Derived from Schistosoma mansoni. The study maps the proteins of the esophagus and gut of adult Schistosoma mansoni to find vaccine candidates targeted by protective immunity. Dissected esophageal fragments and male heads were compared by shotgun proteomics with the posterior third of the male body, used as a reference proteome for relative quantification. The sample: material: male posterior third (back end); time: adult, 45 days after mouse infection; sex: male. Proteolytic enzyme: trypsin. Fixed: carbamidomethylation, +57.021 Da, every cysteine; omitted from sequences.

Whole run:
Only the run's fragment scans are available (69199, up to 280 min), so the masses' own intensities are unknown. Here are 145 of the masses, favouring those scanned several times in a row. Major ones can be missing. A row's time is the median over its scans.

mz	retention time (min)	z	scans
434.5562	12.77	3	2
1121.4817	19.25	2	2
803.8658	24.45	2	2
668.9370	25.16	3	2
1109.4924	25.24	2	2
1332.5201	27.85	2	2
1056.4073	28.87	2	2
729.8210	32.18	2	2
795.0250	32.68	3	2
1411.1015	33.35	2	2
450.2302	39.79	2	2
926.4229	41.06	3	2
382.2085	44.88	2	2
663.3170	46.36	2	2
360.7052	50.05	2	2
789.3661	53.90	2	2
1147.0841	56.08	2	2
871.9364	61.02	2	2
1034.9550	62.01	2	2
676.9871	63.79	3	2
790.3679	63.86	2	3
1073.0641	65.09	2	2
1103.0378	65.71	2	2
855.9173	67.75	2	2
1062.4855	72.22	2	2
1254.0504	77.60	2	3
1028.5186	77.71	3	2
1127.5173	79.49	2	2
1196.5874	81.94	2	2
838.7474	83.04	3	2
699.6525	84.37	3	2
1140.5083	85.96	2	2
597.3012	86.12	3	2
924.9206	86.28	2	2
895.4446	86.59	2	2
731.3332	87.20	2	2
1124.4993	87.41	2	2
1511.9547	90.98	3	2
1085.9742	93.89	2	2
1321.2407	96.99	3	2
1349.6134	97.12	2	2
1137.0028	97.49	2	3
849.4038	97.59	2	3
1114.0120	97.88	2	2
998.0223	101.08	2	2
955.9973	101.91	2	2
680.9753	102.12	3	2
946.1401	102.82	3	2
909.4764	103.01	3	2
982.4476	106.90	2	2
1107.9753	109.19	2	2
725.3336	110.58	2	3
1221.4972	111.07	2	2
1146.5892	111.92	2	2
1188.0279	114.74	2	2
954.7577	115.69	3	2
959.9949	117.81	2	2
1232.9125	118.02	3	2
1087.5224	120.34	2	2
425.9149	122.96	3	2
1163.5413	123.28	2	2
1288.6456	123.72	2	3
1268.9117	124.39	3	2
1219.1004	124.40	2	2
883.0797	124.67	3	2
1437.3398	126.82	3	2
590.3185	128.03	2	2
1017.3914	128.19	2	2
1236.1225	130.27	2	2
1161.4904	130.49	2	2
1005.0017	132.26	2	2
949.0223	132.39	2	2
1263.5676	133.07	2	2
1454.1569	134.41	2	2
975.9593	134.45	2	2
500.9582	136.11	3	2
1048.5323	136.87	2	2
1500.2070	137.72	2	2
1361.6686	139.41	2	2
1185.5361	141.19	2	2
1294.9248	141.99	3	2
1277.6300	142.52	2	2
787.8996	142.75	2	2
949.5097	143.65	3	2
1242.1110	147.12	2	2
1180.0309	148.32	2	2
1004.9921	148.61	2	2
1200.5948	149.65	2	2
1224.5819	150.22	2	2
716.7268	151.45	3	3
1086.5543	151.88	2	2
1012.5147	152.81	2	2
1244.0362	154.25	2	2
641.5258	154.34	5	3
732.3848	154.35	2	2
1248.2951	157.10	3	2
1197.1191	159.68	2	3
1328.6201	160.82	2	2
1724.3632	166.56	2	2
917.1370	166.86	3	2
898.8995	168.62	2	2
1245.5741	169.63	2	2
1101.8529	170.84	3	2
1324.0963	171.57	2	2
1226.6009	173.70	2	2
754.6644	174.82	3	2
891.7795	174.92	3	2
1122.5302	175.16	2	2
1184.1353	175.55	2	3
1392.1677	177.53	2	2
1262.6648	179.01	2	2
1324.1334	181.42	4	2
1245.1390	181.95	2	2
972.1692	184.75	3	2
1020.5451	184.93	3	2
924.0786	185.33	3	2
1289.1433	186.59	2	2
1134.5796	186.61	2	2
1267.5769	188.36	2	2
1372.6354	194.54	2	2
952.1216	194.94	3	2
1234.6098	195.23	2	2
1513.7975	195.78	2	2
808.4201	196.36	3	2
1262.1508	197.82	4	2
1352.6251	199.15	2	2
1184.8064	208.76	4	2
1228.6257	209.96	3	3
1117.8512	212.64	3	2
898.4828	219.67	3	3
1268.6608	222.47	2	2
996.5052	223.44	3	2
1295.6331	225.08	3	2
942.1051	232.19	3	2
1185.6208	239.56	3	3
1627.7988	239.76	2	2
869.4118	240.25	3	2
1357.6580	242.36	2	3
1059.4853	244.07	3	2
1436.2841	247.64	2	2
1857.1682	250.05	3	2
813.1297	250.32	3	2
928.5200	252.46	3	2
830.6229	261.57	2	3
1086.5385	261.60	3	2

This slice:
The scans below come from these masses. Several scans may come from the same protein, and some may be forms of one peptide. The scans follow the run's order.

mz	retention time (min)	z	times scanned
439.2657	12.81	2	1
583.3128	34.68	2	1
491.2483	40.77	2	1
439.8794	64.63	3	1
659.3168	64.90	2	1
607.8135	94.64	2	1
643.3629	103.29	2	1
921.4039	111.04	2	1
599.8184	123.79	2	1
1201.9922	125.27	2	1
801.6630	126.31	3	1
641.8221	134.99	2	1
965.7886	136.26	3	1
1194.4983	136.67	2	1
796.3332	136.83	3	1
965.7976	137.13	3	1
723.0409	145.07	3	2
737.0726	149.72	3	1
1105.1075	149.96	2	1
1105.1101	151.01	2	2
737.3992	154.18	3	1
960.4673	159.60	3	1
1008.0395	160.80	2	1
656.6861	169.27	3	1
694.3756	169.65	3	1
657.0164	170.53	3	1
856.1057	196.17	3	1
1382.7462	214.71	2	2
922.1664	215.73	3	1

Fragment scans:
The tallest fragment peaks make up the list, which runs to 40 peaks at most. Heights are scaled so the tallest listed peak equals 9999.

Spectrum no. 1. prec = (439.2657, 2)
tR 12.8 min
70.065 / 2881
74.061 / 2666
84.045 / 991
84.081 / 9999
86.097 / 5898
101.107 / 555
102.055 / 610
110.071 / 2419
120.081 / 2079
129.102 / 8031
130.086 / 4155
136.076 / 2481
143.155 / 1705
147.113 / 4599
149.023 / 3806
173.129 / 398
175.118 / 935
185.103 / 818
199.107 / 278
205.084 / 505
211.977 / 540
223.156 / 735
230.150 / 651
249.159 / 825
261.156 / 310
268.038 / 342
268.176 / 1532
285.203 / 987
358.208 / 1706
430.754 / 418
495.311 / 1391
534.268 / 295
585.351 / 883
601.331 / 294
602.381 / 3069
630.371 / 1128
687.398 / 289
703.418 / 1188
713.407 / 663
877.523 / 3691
Peptide: KRPTFTK - probable, 95%
Source protein: Uridylate-specific endoribonuclease (A0A5K4F6U3)
Fragment matches:
y1+ 147.113
b2+ 285.203
b5+ 630.371
y1-H2O+ 129.102
y1-NH3+ 130.086
y2-H2O+ 230.150
b2-NH3+ 268.176
b6-H2O+ 713.407
a1+ 101.107
a5+ 602.381
parent-NH3++ 430.754
parent+ 877.523
imm(P) 70.065
imm(T) 74.061
imm(K-NH3) 84.081
imm(F) 120.081

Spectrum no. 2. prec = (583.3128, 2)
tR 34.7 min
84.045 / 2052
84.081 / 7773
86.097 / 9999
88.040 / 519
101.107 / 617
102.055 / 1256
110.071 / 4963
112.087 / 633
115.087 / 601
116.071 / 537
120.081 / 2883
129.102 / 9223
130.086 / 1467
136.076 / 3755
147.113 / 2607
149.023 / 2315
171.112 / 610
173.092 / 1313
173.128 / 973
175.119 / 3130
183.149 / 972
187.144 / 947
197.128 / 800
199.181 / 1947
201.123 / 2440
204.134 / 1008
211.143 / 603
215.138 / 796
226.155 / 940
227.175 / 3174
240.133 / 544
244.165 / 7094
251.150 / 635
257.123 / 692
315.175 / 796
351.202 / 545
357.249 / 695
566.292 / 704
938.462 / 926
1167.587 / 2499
Peptide: KVSGDITNFGK - secure, 99%
Source protein: Uridylate-specific endoribonuclease (A0A5K4F6U3)
Fragment matches:
y1+ 147.113
y2+ 204.134
y3+ 351.202
y5+ 566.292
y9+ 938.462
y1-H2O+ 129.102
y1-NH3+ 130.086
b2-NH3+ 211.143
a1+ 101.107
imm(K-NH3) 84.081
imm(L/I) 86.097
imm(D) 88.040
imm(F) 120.081

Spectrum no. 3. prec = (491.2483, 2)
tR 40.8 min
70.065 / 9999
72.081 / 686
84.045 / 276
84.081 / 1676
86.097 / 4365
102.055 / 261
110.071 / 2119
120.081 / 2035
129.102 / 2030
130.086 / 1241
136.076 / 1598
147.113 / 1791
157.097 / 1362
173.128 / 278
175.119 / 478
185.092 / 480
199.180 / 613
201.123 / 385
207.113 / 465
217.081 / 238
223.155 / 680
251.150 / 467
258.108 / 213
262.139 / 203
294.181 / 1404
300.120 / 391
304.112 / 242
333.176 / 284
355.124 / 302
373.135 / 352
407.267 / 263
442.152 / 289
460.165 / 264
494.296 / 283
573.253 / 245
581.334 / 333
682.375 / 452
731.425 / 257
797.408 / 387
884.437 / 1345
Peptide: PSDTSSLFK - secure, 99%
Source protein: UTP--glucose-1-phosphate uridylyltransferase (A0A3Q0KM39)
Fragment matches:
y1+ 147.113
y2+ 294.181
y3+ 407.267
y4+ 494.296
y5+ 581.334
y6+ 682.375
y7+ 797.408
y8+ 884.437
b2+ 185.092
b3+ 300.120
y1-H2O+ 129.102
y1-NH3+ 130.086
y6-NH3++ 333.176
a2+ 157.097
SL-CO internal 173.128
SL internal 201.123
DT internal 217.081
SDT internal 304.112
imm(P) 70.065
imm(K-NH3) 84.081
imm(L/I) 86.097
imm(F) 120.081

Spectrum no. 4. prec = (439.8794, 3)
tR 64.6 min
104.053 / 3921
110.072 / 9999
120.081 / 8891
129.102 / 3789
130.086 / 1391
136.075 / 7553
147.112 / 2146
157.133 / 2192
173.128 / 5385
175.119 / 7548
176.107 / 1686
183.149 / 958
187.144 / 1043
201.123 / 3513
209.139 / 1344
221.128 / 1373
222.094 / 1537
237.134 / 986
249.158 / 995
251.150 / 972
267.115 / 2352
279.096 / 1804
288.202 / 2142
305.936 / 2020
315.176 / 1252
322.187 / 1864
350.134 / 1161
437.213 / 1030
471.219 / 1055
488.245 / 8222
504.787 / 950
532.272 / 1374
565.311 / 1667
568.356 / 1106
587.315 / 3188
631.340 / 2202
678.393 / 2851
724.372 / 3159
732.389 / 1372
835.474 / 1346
Peptide: MYDALHVPTDR - probable, 90%
Source protein: UTP--glucose-1-phosphate uridylyltransferase (A0A3Q0KM39)
Fragment matches:
y1+ 175.119
y4+ 488.245
y5+ 587.315
y6+ 724.372
y4-NH3+ 471.219
a2+ 267.115
HV-CO internal 209.139
HV internal 237.134
LH internal 251.150
YD internal 279.096
ALH internal 322.187
YDA internal 350.134
DALH internal 437.213
imm(M) 104.053
imm(H) 110.072
imm(Y) 136.075

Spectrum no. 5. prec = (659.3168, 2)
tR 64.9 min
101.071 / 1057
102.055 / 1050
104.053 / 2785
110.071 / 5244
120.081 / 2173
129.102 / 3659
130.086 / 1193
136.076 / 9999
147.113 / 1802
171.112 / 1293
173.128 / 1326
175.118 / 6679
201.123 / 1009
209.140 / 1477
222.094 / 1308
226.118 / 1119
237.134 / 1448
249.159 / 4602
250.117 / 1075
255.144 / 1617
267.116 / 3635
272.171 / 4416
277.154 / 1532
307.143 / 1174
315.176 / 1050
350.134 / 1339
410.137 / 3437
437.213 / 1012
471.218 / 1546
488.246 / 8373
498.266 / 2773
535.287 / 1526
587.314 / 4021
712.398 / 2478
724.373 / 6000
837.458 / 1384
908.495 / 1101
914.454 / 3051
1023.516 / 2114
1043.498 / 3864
Same neutral mass as scan 4, at another charge and at about the same time. Recurring here: scan 4's y1+, y4+, y5+ and y6+.
Peptide: MYDALHVPTDR - secure, 99%
Source protein: UTP--glucose-1-phosphate uridylyltransferase (A0A3Q0KM39)
Fragment matches:
y1+ 175.118
y4+ 488.246
y5+ 587.314
y6+ 724.373
y7+ 837.458
y8+ 908.495
y9+ 1023.516
b3+ 410.137
y4-NH3+ 471.218
a2+ 267.116
HV-CO internal 209.140
HV internal 237.134
YDA internal 350.134
DALH internal 437.213
imm(M) 104.053
imm(H) 110.071
imm(Y) 136.076

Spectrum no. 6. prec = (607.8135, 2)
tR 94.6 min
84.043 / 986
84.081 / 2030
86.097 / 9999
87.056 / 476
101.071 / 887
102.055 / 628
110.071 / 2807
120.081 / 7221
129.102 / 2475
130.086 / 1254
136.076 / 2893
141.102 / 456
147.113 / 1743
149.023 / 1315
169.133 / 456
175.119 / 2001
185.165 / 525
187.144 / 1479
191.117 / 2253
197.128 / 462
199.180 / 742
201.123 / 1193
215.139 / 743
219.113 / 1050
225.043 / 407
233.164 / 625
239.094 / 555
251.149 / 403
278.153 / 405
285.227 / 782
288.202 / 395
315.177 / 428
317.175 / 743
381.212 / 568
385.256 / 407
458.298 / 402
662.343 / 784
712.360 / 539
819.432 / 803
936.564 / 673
Peptide: AFINQM[Oxidation]ISFK - probable, 90%
Source protein: UTP--glucose-1-phosphate uridylyltransferase (A0A3Q0KM39)
Fragment matches:
y1+ 147.113
y3+ 381.212
b2+ 219.113
y1-H2O+ 129.102
y1-NH3+ 130.086
y7-CH4SO+ 819.432
a2+ 191.117
IS internal 201.123
imm(K-NH3) 84.081
imm(L/I) 86.097
imm(N) 87.056
imm(Q) 101.071
imm(F) 120.081

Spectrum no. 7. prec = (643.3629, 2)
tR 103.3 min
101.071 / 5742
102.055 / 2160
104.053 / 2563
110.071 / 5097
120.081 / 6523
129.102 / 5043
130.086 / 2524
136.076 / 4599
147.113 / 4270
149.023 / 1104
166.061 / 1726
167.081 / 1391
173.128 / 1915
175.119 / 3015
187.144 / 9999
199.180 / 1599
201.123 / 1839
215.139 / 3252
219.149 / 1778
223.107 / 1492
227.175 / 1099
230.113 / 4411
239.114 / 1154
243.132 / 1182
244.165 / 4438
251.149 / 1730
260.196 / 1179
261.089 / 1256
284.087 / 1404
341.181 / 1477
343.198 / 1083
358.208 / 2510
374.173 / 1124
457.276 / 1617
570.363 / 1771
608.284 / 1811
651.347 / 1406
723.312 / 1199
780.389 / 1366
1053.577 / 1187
Peptide: TLQMEIIVNPK - secure, 99%
Source protein: UTP--glucose-1-phosphate uridylyltransferase (A0A3Q0KM39)
Fragment matches:
y1+ 147.113
y2+ 244.165
y3+ 358.208
y4+ 457.276
y5+ 570.363
b2+ 215.139
b3+ 343.198
y1-H2O+ 129.102
y1-NH3+ 130.086
y3-NH3+ 341.181
y9-H2O+ 1053.577
a2+ 187.144
MEI internal 374.173
imm(Q) 101.071
imm(E) 102.055
imm(M) 104.053

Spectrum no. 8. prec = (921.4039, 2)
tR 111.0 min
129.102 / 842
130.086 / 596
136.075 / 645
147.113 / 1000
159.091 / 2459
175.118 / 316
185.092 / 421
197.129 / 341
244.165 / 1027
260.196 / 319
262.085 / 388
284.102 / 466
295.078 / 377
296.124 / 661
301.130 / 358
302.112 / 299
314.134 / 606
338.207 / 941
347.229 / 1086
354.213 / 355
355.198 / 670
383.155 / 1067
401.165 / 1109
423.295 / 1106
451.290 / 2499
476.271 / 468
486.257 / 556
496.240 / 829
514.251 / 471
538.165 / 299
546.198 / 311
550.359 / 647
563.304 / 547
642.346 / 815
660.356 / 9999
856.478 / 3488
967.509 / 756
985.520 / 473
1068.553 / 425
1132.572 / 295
Peptide: FDWNM[Oxidation]M[Oxidation]EPVPSESIK - secure, 99%
Source protein: UTP--glucose-1-phosphate uridylyltransferase (A0A3Q0KM39)
Fragment matches:
y1+ 147.113
y2+ 260.196
y3+ 347.229
y4+ 476.271
y5+ 563.304
y6+ 660.356
y8+ 856.478
y9+ 985.520
y1-H2O+ 129.102
y1-NH3+ 130.086
y6-H2O+ 642.346
y9-H2O+ 967.509
y10-CH4SO+ 1068.553
b4-NH3+ 546.198
PS internal 185.092
PV internal 197.129
NM[Oxidation] internal 262.085
M[Oxidation]M[Oxidation] internal 295.078
PSE-H2O internal 296.124
WN internal 301.130
DW internal 302.112
PSE internal 314.134
PSES internal 401.165
PSESI internal 514.251
NM[Oxidation]M[Oxidation]E internal 538.165
imm(W) 159.091

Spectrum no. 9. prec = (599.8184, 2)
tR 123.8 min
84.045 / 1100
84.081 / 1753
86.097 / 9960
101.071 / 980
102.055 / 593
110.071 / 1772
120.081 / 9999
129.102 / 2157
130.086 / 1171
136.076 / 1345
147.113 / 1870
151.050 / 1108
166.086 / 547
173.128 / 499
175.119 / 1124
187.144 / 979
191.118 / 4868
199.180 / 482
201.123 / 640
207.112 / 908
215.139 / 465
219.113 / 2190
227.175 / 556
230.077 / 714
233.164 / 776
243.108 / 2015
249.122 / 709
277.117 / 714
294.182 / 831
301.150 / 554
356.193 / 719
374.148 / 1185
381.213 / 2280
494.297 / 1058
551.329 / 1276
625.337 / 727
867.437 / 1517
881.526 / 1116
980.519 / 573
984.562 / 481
Compared with scan 6, the neutral mass is about 15.99 Da lighter. The peaks in common include scan 6's b2+, y1+ and y3+.
Peptide: AFINQMISFK - secure, 99%
Source protein: UTP--glucose-1-phosphate uridylyltransferase (A0A3Q0KM39)
Fragment matches:
y1+ 147.113
y2+ 294.182
y3+ 381.213
y4+ 494.297
y5+ 625.337
y7+ 867.437
y8+ 980.519
b2+ 219.113
y1-H2O+ 129.102
y1-NH3+ 130.086
a2+ 191.118
IS-CO internal 173.128
IS internal 201.123
NQ internal 243.108
INQ internal 356.193
NQM internal 374.148
imm(Q-NH3) 84.045
imm(K-NH3) 84.081
imm(L/I) 86.097
imm(Q) 101.071
imm(F) 120.081

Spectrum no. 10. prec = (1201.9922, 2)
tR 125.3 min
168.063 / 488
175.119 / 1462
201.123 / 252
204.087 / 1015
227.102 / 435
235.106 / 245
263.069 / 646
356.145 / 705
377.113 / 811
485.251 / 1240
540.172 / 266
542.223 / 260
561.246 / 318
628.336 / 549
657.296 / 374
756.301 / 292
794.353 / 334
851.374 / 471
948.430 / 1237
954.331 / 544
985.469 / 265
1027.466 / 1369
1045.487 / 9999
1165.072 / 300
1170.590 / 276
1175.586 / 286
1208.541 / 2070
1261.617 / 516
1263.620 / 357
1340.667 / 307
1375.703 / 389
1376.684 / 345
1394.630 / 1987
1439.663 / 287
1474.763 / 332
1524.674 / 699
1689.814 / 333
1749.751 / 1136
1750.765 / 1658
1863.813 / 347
Peptide: DM[Oxidation]NYNPEEWYPPGHGDFYR - secure, 99%
Source protein: UTP--glucose-1-phosphate uridylyltransferase (A0A3Q0KM39)
Fragment matches:
y1+ 175.119
y3+ 485.251
y5+ 657.296
y6+ 794.353
y7+ 851.374
y8+ 948.430
y9+ 1045.487
y10+ 1208.541
y11+ 1394.630
y14+ 1749.751
y15+ 1863.813
b2+ 263.069
b3+ 377.113
b4+ 540.172
y9-H2O+ 1027.466
PE internal 227.102
PEE internal 356.145
PEEW internal 542.223
y14+ 13C 1750.765

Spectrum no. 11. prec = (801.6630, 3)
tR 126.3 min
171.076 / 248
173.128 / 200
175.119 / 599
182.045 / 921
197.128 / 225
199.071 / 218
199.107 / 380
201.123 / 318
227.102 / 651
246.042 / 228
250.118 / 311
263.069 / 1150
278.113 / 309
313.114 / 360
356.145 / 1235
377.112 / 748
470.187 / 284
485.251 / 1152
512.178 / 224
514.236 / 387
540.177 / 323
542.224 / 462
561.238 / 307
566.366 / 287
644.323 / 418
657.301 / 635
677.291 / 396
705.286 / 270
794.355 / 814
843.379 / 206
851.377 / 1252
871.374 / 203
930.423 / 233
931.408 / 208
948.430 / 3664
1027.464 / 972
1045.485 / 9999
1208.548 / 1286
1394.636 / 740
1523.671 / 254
Same neutral mass as scan 10, in a different charge state. Shared peaks include that scan's y3+, y5+, y6+, y7+, y8+, y9+, y10+ and y11+.
Peptide: DM[Oxidation]NYNPEEWYPPGHGDFYR - secure, 99%
Source protein: UTP--glucose-1-phosphate uridylyltransferase (A0A3Q0KM39)
Fragment matches:
y1+ 175.119
y3+ 485.251
y5+ 657.301
y6+ 794.355
y7+ 851.377
y8+ 948.430
y9+ 1045.485
y10+ 1208.548
y11+ 1394.636
y12+ 1523.671
b2+ 263.069
b3+ 377.112
b4+ 540.177
y8-H2O+ 930.423
y8-NH3+ 931.408
y9-H2O+ 1027.464
y9-H2O++ 514.236
b2-CH4SO+ 199.071
b3-CH4SO+ 313.114
a4+ 512.178
PE-CO internal 199.107
PE internal 227.102
NY-CO internal 250.118
NY internal 278.113
PEE internal 356.145
NPEE internal 470.187
PEEW internal 542.224
PPGHGD internal 561.238
PEEWY internal 705.286

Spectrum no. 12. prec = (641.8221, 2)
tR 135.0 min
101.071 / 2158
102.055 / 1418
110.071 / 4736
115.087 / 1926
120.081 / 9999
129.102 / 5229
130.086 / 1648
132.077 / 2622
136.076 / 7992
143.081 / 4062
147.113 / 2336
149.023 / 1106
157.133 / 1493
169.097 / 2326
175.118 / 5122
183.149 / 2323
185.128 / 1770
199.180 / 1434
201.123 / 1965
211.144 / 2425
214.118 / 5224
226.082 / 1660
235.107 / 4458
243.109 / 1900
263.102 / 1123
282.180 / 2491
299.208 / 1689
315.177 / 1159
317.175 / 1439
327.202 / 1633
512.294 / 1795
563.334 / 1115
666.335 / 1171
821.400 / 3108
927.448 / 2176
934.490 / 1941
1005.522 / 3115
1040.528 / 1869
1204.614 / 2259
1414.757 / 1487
Peptide: NQLNFFGWTR - secure, 99%
Source protein: Uridylate-specific endoribonuclease (A0A5K4F6U3)
Fragment matches:
y1+ 175.118
y5+ 666.335
y7+ 927.448
y8+ 1040.528
b2+ 243.109
b7+ 821.400
b2-NH3+ 226.082
imm(Q) 101.071
imm(F) 120.081

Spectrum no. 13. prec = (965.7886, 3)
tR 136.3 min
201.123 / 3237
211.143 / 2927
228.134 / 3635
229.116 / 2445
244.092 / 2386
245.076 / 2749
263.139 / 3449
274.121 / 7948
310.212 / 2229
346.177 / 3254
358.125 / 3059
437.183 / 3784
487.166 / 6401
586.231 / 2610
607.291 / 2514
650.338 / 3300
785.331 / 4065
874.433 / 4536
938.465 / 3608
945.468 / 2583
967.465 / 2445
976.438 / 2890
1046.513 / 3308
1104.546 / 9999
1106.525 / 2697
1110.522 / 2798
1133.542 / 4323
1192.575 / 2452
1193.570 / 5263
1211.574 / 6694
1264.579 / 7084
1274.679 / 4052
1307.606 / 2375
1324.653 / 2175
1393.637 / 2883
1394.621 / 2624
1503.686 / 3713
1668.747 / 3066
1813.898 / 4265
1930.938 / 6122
Peptide: LNNEYGTNIPLVLM[Oxidation]NSFNTHTETEK - uncertain, 60%
Source protein: UTP--glucose-1-phosphate uridylyltransferase (A0A3Q0KM39), if the peptide is right
Fragment matches:
y5+ 607.291
y9+ 1106.525
y11+ 1307.606
b2+ 228.134

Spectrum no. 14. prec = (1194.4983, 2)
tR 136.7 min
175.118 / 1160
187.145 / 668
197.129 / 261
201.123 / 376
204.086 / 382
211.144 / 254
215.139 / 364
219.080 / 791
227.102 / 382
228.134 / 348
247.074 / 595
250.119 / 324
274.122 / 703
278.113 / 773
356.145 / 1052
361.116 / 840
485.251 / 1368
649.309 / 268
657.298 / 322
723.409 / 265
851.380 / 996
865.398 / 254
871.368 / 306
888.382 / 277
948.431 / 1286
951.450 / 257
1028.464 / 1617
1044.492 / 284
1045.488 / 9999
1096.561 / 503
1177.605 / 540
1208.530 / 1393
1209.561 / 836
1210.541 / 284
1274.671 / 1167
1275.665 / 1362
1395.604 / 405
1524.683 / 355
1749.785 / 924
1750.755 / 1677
Peptide: DMNYNPEEWYPPGHGDFYR as its M+1 isotope - secure, 98%
Source protein: UTP--glucose-1-phosphate uridylyltransferase (A0A3Q0KM39)
Fragment matches:
y1+ 175.118
y3+ 485.251
y5+ 657.298
y7+ 851.380
y8+ 948.431
y9+ 1045.488
y10+ 1208.530
y14+ 1749.785
b2+ 247.074
b3+ 361.116
y9-NH3+ 1028.464
a2+ 219.080
PE internal 227.102
NY-CO internal 250.119
NY internal 278.113
PEE internal 356.145

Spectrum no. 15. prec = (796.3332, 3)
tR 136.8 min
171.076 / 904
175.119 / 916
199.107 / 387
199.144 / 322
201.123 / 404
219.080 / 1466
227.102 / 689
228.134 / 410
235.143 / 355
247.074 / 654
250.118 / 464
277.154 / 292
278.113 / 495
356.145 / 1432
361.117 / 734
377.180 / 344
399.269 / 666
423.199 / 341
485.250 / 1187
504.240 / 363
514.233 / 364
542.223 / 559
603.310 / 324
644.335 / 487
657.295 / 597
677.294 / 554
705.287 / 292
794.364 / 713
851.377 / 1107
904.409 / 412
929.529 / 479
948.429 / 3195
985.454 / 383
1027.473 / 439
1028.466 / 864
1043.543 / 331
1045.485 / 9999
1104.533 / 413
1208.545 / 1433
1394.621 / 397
Relative to scan 11, the neutral mass is about 15.99 Da lighter. Recurring here: scan 11's y3+, y5+, y6+, y7+, y8+, y9+, y10+ and y11+. Shifted by that mass: that scan's b2+ to 247.074, b3+ to 361.117.
Peptide: DMNYNPEEWYPPGHGDFYR - secure, 99%
Source protein: UTP--glucose-1-phosphate uridylyltransferase (A0A3Q0KM39)
Fragment matches:
y1+ 175.119
y3+ 485.250
y5+ 657.295
y6+ 794.364
y7+ 851.377
y8+ 948.429
y9+ 1045.485
y10+ 1208.545
y11+ 1394.621
b2+ 247.074
b3+ 361.117
y9-H2O+ 1027.473
y9-NH3+ 1028.466
y9-H2O++ 514.233
a2+ 219.080
PE-CO internal 199.107
PE internal 227.102
NY-CO internal 250.118
NY internal 278.113
PEE internal 356.145
PEEW internal 542.223
PEEWY internal 705.287

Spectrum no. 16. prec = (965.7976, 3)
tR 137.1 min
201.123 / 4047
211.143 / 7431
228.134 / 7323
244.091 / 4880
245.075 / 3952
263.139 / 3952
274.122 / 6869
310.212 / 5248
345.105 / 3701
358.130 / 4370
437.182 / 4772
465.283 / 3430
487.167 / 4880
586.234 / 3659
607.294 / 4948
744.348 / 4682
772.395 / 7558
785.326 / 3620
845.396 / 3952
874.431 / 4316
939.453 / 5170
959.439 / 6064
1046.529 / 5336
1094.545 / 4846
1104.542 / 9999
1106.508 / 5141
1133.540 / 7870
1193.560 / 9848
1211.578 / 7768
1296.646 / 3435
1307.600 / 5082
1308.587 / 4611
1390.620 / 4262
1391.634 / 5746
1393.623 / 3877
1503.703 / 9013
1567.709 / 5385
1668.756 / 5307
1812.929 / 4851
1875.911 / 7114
Peptide: LNNEYGTNIPLVLM[Oxidation]NSFNTHTETEK - probable, 90%
Source protein: UTP--glucose-1-phosphate uridylyltransferase (A0A3Q0KM39)
Fragment matches:
y5+ 607.294
y6+ 744.348
y7+ 845.396
y8+ 959.439
y9+ 1106.508
y10+ 1193.560
y11+ 1307.600
y13+ 1567.709
y24++ 1391.634
b2+ 228.134
y12-CH4SO+ 1390.620
y13-CH4SO+ 1503.703
y19-NH3++ 1094.545
PLV internal 310.212

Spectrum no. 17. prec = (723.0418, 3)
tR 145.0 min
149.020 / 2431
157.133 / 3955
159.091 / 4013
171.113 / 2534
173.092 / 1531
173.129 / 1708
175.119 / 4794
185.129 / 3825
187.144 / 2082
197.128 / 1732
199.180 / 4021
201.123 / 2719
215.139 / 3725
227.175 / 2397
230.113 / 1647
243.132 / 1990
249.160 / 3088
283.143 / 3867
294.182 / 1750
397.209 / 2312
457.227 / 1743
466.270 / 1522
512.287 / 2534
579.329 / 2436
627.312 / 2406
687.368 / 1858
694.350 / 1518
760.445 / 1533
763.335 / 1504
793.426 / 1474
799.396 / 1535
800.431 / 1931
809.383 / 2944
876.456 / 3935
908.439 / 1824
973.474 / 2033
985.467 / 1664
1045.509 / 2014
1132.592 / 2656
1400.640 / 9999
Peptide: LLELAQVPEEHVDDFASVR - probable, 90%
Source protein: UTP--glucose-1-phosphate uridylyltransferase (A0A3Q0KM39)
Fragment matches:
y1+ 175.119
y5+ 579.329
y6+ 694.350
y7+ 809.383
y8+ 908.439
y9+ 1045.509
y12+ 1400.640
b2+ 227.175
a2+ 199.180

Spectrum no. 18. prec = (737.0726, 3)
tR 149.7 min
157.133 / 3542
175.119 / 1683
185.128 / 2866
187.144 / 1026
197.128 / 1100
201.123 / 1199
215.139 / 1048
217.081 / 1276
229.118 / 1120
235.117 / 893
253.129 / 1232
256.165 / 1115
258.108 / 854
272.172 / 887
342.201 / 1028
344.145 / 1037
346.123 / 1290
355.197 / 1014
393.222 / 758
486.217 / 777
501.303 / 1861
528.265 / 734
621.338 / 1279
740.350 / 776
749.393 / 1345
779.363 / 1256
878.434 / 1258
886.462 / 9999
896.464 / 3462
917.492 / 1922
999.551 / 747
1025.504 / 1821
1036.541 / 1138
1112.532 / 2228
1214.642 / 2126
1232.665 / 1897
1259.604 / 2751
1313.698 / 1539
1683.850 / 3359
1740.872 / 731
Peptide: ALAADLDLLVNTIPNSSPEKK - probable, 90%
Source protein: UTP--glucose-1-phosphate uridylyltransferase (A0A3Q0KM39)
Fragment matches:
y4+ 501.303
y8+ 886.462
y9+ 999.551
y11+ 1214.642
y12+ 1313.698
b2+ 185.128
b3+ 256.165
a2+ 157.133
AAD internal 258.108
LDL internal 342.201
DLD internal 344.145
PEK internal 355.197

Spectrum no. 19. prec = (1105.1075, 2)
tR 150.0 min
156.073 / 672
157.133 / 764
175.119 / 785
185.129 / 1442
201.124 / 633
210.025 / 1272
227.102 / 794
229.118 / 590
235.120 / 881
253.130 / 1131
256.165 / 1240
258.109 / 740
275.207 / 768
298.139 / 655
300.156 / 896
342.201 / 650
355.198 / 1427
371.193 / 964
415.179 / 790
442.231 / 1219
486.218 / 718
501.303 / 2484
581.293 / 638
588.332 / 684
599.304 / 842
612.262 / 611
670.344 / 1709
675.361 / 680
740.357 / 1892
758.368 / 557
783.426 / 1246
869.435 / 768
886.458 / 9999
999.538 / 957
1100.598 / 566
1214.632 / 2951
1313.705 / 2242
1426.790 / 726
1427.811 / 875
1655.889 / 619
Same neutral mass as scan 18, at another charge and at about the same time. Shared peaks include that scan's b2+, b3+, y4+, y8+, y9+, y11+ and y12+.
Peptide: ALAADLDLLVNTIPNSSPEKK - secure, 99%
Source protein: UTP--glucose-1-phosphate uridylyltransferase (A0A3Q0KM39)
Fragment matches:
y2+ 275.207
y4+ 501.303
y5+ 588.332
y6+ 675.361
y8+ 886.458
y9+ 999.538
y10+ 1100.598
y11+ 1214.632
y12+ 1313.705
y13+ 1426.790
b2+ 185.129
b3+ 256.165
b5+ 442.231
b7+ 670.344
b8+ 783.426
y8-NH3+ 869.435
y11-NH3++ 599.304
a2+ 157.133
DL-CO internal 201.124
PE internal 227.102
DL internal 229.118
AAD internal 258.109
ADL internal 300.156
LDL internal 342.201
PEK internal 355.198
LAAD internal 371.193
ADLD internal 415.179
PNSSPE internal 612.262

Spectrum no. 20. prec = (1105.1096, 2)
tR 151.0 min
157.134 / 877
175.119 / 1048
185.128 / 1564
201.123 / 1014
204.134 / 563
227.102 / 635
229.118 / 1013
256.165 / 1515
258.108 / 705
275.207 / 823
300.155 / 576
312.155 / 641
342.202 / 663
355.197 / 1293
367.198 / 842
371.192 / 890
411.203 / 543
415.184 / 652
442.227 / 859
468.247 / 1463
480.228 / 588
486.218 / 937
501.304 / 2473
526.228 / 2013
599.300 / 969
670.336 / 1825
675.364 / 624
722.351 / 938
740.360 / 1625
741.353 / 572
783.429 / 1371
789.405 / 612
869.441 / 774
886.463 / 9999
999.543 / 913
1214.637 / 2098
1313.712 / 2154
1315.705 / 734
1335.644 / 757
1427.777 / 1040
Same precursor as scan 19. The peaks in common include scan 19's b8+, y2+, y4+, y6+, y8+, y9+, y11+ and y12+.
Peptide: ALAADLDLLVNTIPNSSPEKK - secure, 99%
Source protein: UTP--glucose-1-phosphate uridylyltransferase (A0A3Q0KM39)
Fragment matches:
y2+ 275.207
y4+ 501.304
y6+ 675.364
y7+ 789.405
y8+ 886.463
y9+ 999.543
y11+ 1214.637
y12+ 1313.712
b2+ 185.128
b3+ 256.165
b5+ 442.227
b7+ 670.336
b8+ 783.429
y8-NH3+ 869.441
y11-NH3++ 599.300
a2+ 157.134
DL-CO internal 201.123
PE internal 227.102
DL internal 229.118
AAD internal 258.108
ADL internal 300.155
LDL internal 342.202
PEK internal 355.197
LAAD internal 371.192
ADLD internal 415.184

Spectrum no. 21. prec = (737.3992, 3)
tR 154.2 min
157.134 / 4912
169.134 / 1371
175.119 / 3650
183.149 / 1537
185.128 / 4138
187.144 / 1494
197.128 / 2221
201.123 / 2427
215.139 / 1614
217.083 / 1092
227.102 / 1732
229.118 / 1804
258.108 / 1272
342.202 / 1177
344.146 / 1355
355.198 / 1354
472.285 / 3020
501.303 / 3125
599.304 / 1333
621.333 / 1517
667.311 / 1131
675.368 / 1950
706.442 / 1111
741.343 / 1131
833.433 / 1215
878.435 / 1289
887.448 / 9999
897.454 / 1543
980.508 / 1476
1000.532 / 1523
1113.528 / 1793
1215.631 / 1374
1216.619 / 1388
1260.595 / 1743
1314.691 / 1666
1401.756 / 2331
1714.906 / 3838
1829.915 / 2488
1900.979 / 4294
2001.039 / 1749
Relative to scan 20, the neutral mass is about 0.97 Da heavier. Recurring here: that scan's b2+, y4+ and y6+. Moved by the same mass: scan 20's y8+ to 887.448, y9+ to 1000.532, y11+ to 1215.631, y12+ to 1314.691.
Peptide: ALAADLDLLVNTIPN[Deamidated]SSPEKK - probable, 90%
Source protein: UTP--glucose-1-phosphate uridylyltransferase (A0A3Q0KM39)
Fragment matches:
y4+ 501.303
y6+ 675.368
y8+ 887.448
y9+ 1000.532
y11+ 1215.631
y12+ 1314.691
b2+ 185.128
y11-H2O++ 599.304
a2+ 157.134
AAD internal 258.108
LDL internal 342.202
DLD internal 344.146
PEK internal 355.198

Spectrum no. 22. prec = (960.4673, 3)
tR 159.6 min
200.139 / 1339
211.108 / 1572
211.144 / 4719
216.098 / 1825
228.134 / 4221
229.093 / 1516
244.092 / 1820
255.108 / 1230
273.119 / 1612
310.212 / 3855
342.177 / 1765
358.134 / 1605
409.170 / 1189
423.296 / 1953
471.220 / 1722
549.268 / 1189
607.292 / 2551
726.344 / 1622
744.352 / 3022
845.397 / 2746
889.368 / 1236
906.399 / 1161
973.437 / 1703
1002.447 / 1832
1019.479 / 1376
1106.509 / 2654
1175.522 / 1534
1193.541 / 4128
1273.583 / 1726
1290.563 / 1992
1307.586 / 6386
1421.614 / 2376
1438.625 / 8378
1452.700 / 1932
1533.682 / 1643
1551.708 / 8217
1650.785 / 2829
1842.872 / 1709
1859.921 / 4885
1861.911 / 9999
Against scan 16, this peptide measures about 15.99 Da lighter. Shared peaks include scan 16's b2+, y5+, y6+, y7+, y9+, y10+ and y11+. Moved by the same mass: that scan's y13+ to 1551.708.
Peptide: LNNEYGTNIPLVLMNSFNTHTETEK - secure, 99%
Source protein: UTP--glucose-1-phosphate uridylyltransferase (A0A3Q0KM39)
Fragment matches:
y5+ 607.292
y6+ 744.352
y7+ 845.397
y9+ 1106.509
y10+ 1193.541
y11+ 1307.586
y12+ 1438.625
y13+ 1551.708
y14+ 1650.785
b2+ 228.134
b3+ 342.177
b4+ 471.220
b8+ 906.399
b9+ 1019.479
y6-H2O+ 726.344
y10-H2O+ 1175.522
y11-NH3+ 1290.563
b2-NH3+ 211.108
b8-NH3+ 889.368
b9-NH3+ 1002.447
a2+ 200.139
IP internal 211.144
TN internal 216.098
NN internal 229.093
NE internal 244.092
GTN-H2O internal 255.108
GTN internal 273.119
PLV internal 310.212
NNE internal 358.134
IPLV internal 423.296

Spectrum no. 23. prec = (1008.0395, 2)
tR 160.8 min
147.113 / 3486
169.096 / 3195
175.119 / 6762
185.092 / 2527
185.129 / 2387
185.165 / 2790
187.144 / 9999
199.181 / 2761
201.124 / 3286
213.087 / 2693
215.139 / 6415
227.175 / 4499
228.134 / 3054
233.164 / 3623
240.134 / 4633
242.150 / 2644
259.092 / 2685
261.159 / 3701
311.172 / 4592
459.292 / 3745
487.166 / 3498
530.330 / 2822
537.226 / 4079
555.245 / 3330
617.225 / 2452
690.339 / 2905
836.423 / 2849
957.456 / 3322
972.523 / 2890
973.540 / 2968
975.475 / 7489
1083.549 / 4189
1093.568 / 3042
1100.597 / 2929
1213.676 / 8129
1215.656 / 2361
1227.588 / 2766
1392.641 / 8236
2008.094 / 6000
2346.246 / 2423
Peptide: TLDSGTNILQLEEAAGAAIK - probable, 90%
Source protein: UTP--glucose-1-phosphate uridylyltransferase (A0A3Q0KM39)
Fragment matches:
y1+ 147.113
y5+ 459.292
y6+ 530.330
y10+ 972.523
y11+ 1100.597
y12+ 1213.676
b2+ 215.139
a2+ 187.144

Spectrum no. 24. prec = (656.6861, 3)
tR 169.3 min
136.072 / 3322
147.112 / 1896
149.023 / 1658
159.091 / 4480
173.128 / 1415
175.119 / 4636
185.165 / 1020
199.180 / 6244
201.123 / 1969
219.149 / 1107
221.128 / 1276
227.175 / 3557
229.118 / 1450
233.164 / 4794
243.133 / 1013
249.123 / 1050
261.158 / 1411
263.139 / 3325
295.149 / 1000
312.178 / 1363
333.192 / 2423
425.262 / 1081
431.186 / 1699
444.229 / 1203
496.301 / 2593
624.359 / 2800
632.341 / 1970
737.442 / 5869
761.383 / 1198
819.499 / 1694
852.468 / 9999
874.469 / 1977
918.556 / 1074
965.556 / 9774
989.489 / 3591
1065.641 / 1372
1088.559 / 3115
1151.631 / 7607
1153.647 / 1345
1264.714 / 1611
Peptide: IFNTNNLWIDLQALHR - secure, 99%
Source protein: UTP--glucose-1-phosphate uridylyltransferase (A0A3Q0KM39)
Fragment matches:
y1+ 175.119
y2+ 312.178
y3+ 425.262
y4+ 496.301
y5+ 624.359
y6+ 737.442
y7+ 852.468
y8+ 965.556
y9+ 1151.631
y10+ 1264.714
b2+ 261.158
y2-NH3+ 295.149
a2+ 233.164
ID-CO internal 201.123
ID internal 229.118
imm(W) 159.091

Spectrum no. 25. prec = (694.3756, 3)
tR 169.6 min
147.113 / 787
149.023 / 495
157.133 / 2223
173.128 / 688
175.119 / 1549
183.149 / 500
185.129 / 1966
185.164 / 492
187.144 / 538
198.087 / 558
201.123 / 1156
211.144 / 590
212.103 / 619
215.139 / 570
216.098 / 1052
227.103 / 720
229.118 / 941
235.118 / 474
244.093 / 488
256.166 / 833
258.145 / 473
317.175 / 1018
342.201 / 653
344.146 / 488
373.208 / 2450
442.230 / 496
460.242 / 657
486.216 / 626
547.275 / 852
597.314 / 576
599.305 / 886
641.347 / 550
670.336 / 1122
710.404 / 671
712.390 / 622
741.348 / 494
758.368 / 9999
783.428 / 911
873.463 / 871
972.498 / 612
Against scan 18, the neutral mass is about 128.09 Da lighter. Shared peaks include scan 18's b2+ and b3+. Shifted by that mass: scan 18's y4+ to 373.208 (y3+ here), y8+ to 758.368 (y7+ here).
Peptide: ALAADLDLLVNTIPNSSPEK - secure, 99%
Source protein: UTP--glucose-1-phosphate uridylyltransferase (A0A3Q0KM39)
Fragment matches:
y1+ 147.113
y3+ 373.208
y4+ 460.242
y5+ 547.275
y7+ 758.368
y9+ 972.498
b2+ 185.129
b3+ 256.166
b5+ 442.230
b7+ 670.336
b8+ 783.428
y2-H2O+ 258.145
y7-NH3+ 741.348
a2+ 157.133
IP-CO internal 183.149
TI-CO internal 187.144
NT-H2O internal 198.087
DL-CO internal 201.123
IP internal 211.144
PN internal 212.103
TI internal 215.139
NT internal 216.098
PE internal 227.103
DL internal 229.118
LDL internal 342.201
DLD internal 344.146

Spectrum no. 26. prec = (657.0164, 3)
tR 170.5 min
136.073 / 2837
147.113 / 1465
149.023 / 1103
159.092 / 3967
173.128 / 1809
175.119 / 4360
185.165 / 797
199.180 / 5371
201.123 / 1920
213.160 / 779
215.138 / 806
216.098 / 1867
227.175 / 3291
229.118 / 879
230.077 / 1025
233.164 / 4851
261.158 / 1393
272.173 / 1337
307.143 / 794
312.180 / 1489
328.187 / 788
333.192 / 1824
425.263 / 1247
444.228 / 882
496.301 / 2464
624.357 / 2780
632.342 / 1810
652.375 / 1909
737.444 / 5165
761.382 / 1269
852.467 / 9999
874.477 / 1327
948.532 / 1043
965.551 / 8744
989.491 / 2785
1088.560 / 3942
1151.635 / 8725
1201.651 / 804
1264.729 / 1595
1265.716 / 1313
Peptide: IFN[Deamidated]TNNLWIDLQALHR - outside chance, 35%; else IFNTNNLWIDLQALHR as its M+1 isotope - outside chance, 25%; else IFNTN[Deamidated]NLWIDLQALHR - outside chance, 20%; else IFNTNN[Deamidated]LWIDLQALHR - outside chance, 20%
Source protein: UTP--glucose-1-phosphate uridylyltransferase (A0A3Q0KM39)
Fragment matches, assuming the first:
y1+ 175.119
y2+ 312.180
y3+ 425.263
y4+ 496.301
y5+ 624.357
y6+ 737.444
y7+ 852.467
y8+ 965.551
y9+ 1151.635
y10+ 1264.729
b2+ 261.158
y8-NH3+ 948.532
a2+ 233.164
ID-CO internal 201.123
TN internal 216.098
ID internal 229.118
imm(W) 159.092

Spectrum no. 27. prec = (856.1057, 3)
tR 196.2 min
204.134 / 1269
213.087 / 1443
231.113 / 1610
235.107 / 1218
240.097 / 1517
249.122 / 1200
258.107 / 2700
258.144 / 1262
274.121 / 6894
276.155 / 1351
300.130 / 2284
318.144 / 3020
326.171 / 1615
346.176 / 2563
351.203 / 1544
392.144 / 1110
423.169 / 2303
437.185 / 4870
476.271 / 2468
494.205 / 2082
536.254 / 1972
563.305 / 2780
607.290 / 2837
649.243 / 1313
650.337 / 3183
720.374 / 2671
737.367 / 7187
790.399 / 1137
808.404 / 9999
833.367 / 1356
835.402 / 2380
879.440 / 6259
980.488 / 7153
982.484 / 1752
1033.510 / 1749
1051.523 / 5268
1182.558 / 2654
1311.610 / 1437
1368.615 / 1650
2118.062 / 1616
Peptide: FTSIPDLLELDHLTVSGDVYFGK - uncertain, 60%
Source protein: UTP--glucose-1-phosphate uridylyltransferase (A0A3Q0KM39), if the peptide is right
Fragment matches:
y2+ 204.134
y3+ 351.203
y19+ 2118.062
b2+ 249.122
b2-H2O+ 231.113
b3-H2O+ 318.144
Apparently also in the isolation window: LCYVALDFEQEM[Oxidation]ATAASSSSLEK [z=3] - b2+ 274.121, y2+ 276.155, b3+ 437.185, y4+ 476.271, b4+ 536.254, y5+ 563.305, b5+ 607.290, y6+ 650.337, b6+ 720.374, y7+ 737.367, y8+ 808.404, b7+ 835.402, y9+ 879.440, y10+ 980.488, y11+ 1051.523, b11+ 1368.615

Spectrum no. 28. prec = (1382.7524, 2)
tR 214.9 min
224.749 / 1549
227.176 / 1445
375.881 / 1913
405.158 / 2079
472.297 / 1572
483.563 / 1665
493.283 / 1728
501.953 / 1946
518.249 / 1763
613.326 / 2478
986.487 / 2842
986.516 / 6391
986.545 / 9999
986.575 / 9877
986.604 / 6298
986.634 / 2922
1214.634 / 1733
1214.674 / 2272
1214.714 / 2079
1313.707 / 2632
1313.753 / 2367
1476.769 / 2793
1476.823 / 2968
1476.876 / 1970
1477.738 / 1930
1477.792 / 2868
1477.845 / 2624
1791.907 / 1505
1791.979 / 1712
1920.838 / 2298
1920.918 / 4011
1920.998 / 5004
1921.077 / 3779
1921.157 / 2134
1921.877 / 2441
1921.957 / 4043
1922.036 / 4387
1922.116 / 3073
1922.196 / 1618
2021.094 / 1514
Peptide: TTSDLLLVMSNLYVLDGGSLSLSPLR - probable, 90%
Source protein: UTP--glucose-1-phosphate uridylyltransferase (A0A3Q0KM39)
Fragment matches:
y4+ 472.297
y10+ 986.575
y12+ 1214.674
y13+ 1313.753
y14+ 1476.823
y18+ 1922.036
y19+ 2021.094
b4+ 405.158
b5+ 518.249
b6-H2O+ 613.326

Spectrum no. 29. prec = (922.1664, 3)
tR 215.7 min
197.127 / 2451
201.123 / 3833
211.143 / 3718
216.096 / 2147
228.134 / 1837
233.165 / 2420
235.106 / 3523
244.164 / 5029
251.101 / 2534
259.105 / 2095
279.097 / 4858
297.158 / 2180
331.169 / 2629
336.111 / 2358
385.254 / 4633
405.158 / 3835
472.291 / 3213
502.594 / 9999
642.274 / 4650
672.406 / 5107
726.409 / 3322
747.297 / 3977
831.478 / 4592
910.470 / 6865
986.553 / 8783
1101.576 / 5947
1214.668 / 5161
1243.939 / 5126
Same neutral mass as scan 28, at another charge. Shared peaks include that scan's b4+, y4+, y10+ and y12+.
Peptide: TTSDLLLVMSNLYVLDGGSLSLSPLR - probable, 90%
Source protein: UTP--glucose-1-phosphate uridylyltransferase (A0A3Q0KM39)
Fragment matches:
y3+ 385.254
y4+ 472.291
y6+ 672.406
y10+ 986.553
y11+ 1101.576
y12+ 1214.668
b4+ 405.158
y4-NH3++ 228.134
b7-H2O+ 726.409

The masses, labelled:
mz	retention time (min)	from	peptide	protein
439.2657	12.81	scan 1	KRPTFTK	Uridylate-specific endoribonuclease (A0A5K4F6U3)
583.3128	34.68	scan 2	KVSGDITNFGK	Uridylate-specific endoribonuclease (A0A5K4F6U3)
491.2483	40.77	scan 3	PSDTSSLFK	UTP--glucose-1-phosphate uridylyltransferase (A0A3Q0KM39)
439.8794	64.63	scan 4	MYDALHVPTDR	UTP--glucose-1-phosphate uridylyltransferase (A0A3Q0KM39)
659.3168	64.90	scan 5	MYDALHVPTDR	UTP--glucose-1-phosphate uridylyltransferase (A0A3Q0KM39)
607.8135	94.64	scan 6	AFINQM[Oxidation]ISFK	UTP--glucose-1-phosphate uridylyltransferase (A0A3Q0KM39)
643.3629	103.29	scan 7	TLQMEIIVNPK	UTP--glucose-1-phosphate uridylyltransferase (A0A3Q0KM39)
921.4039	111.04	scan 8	FDWNM[Oxidation]M[Oxidation]EPVPSESIK	UTP--glucose-1-phosphate uridylyltransferase (A0A3Q0KM39)
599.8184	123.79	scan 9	AFINQMISFK	UTP--glucose-1-phosphate uridylyltransferase (A0A3Q0KM39)
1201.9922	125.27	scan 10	DM[Oxidation]NYNPEEWYPPGHGDFYR	UTP--glucose-1-phosphate uridylyltransferase (A0A3Q0KM39)
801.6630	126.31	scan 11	DM[Oxidation]NYNPEEWYPPGHGDFYR	UTP--glucose-1-phosphate uridylyltransferase (A0A3Q0KM39)
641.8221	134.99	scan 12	NQLNFFGWTR	Uridylate-specific endoribonuclease (A0A5K4F6U3)
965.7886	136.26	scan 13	LNNEYGTNIPLVLM[Oxidation]NSFNTHTETEK (uncertain)	UTP--glucose-1-phosphate uridylyltransferase (A0A3Q0KM39), if the peptide is right
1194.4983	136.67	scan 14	DMNYNPEEWYPPGHGDFYR as its M+1 isotope	UTP--glucose-1-phosphate uridylyltransferase (A0A3Q0KM39)
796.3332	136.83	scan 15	DMNYNPEEWYPPGHGDFYR	UTP--glucose-1-phosphate uridylyltransferase (A0A3Q0KM39)
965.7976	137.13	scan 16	LNNEYGTNIPLVLM[Oxidation]NSFNTHTETEK	UTP--glucose-1-phosphate uridylyltransferase (A0A3Q0KM39)
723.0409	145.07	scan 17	LLELAQVPEEHVDDFASVR	UTP--glucose-1-phosphate uridylyltransferase (A0A3Q0KM39)
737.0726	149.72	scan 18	ALAADLDLLVNTIPNSSPEKK	UTP--glucose-1-phosphate uridylyltransferase (A0A3Q0KM39)
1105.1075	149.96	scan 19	ALAADLDLLVNTIPNSSPEKK	UTP--glucose-1-phosphate uridylyltransferase (A0A3Q0KM39)
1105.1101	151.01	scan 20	ALAADLDLLVNTIPNSSPEKK	UTP--glucose-1-phosphate uridylyltransferase (A0A3Q0KM39)
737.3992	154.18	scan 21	ALAADLDLLVNTIPN[Deamidated]SSPEKK	UTP--glucose-1-phosphate uridylyltransferase (A0A3Q0KM39)
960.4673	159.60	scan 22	LNNEYGTNIPLVLMNSFNTHTETEK	UTP--glucose-1-phosphate uridylyltransferase (A0A3Q0KM39)
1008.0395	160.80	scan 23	TLDSGTNILQLEEAAGAAIK	UTP--glucose-1-phosphate uridylyltransferase (A0A3Q0KM39)
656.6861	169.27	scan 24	IFNTNNLWIDLQALHR	UTP--glucose-1-phosphate uridylyltransferase (A0A3Q0KM39)
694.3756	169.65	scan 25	ALAADLDLLVNTIPNSSPEK	UTP--glucose-1-phosphate uridylyltransferase (A0A3Q0KM39)
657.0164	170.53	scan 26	IFN[Deamidated]TNNLWIDLQALHR (modification uncertain)	UTP--glucose-1-phosphate uridylyltransferase (A0A3Q0KM39)
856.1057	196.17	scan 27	FTSIPDLLELDHLTVSGDVYFGK (uncertain)	UTP--glucose-1-phosphate uridylyltransferase (A0A3Q0KM39), if the peptide is right
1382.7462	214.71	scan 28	TTSDLLLVMSNLYVLDGGSLSLSPLR	UTP--glucose-1-phosphate uridylyltransferase (A0A3Q0KM39)
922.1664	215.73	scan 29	TTSDLLLVMSNLYVLDGGSLSLSPLR	UTP--glucose-1-phosphate uridylyltransferase (A0A3Q0KM39)

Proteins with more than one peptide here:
- Scans 1, 2 and 12: 3 peptides of Uridylate-specific endoribonuclease (A0A5K4F6U3). These scans cover residues 90-96, 147-157 and 207-216 of its 293 residues.
- Scans 3, 4, 5, 6, 7, 8, 9, 10, 11, 14, 15, 16, 17, 18, 19, 20, 21, 22, 23, 24, 25, 26, 28 and 29: 13 peptides of UTP--glucose-1-phosphate uridylyltransferase (A0A3Q0KM39). These scans cover residues 2-10, 20-50, 64-89, 140-164, 213-231, 310-328, 332-347, 353-383 and 403-428 of its 514 residues. Scans 13 and 27 may belong here too.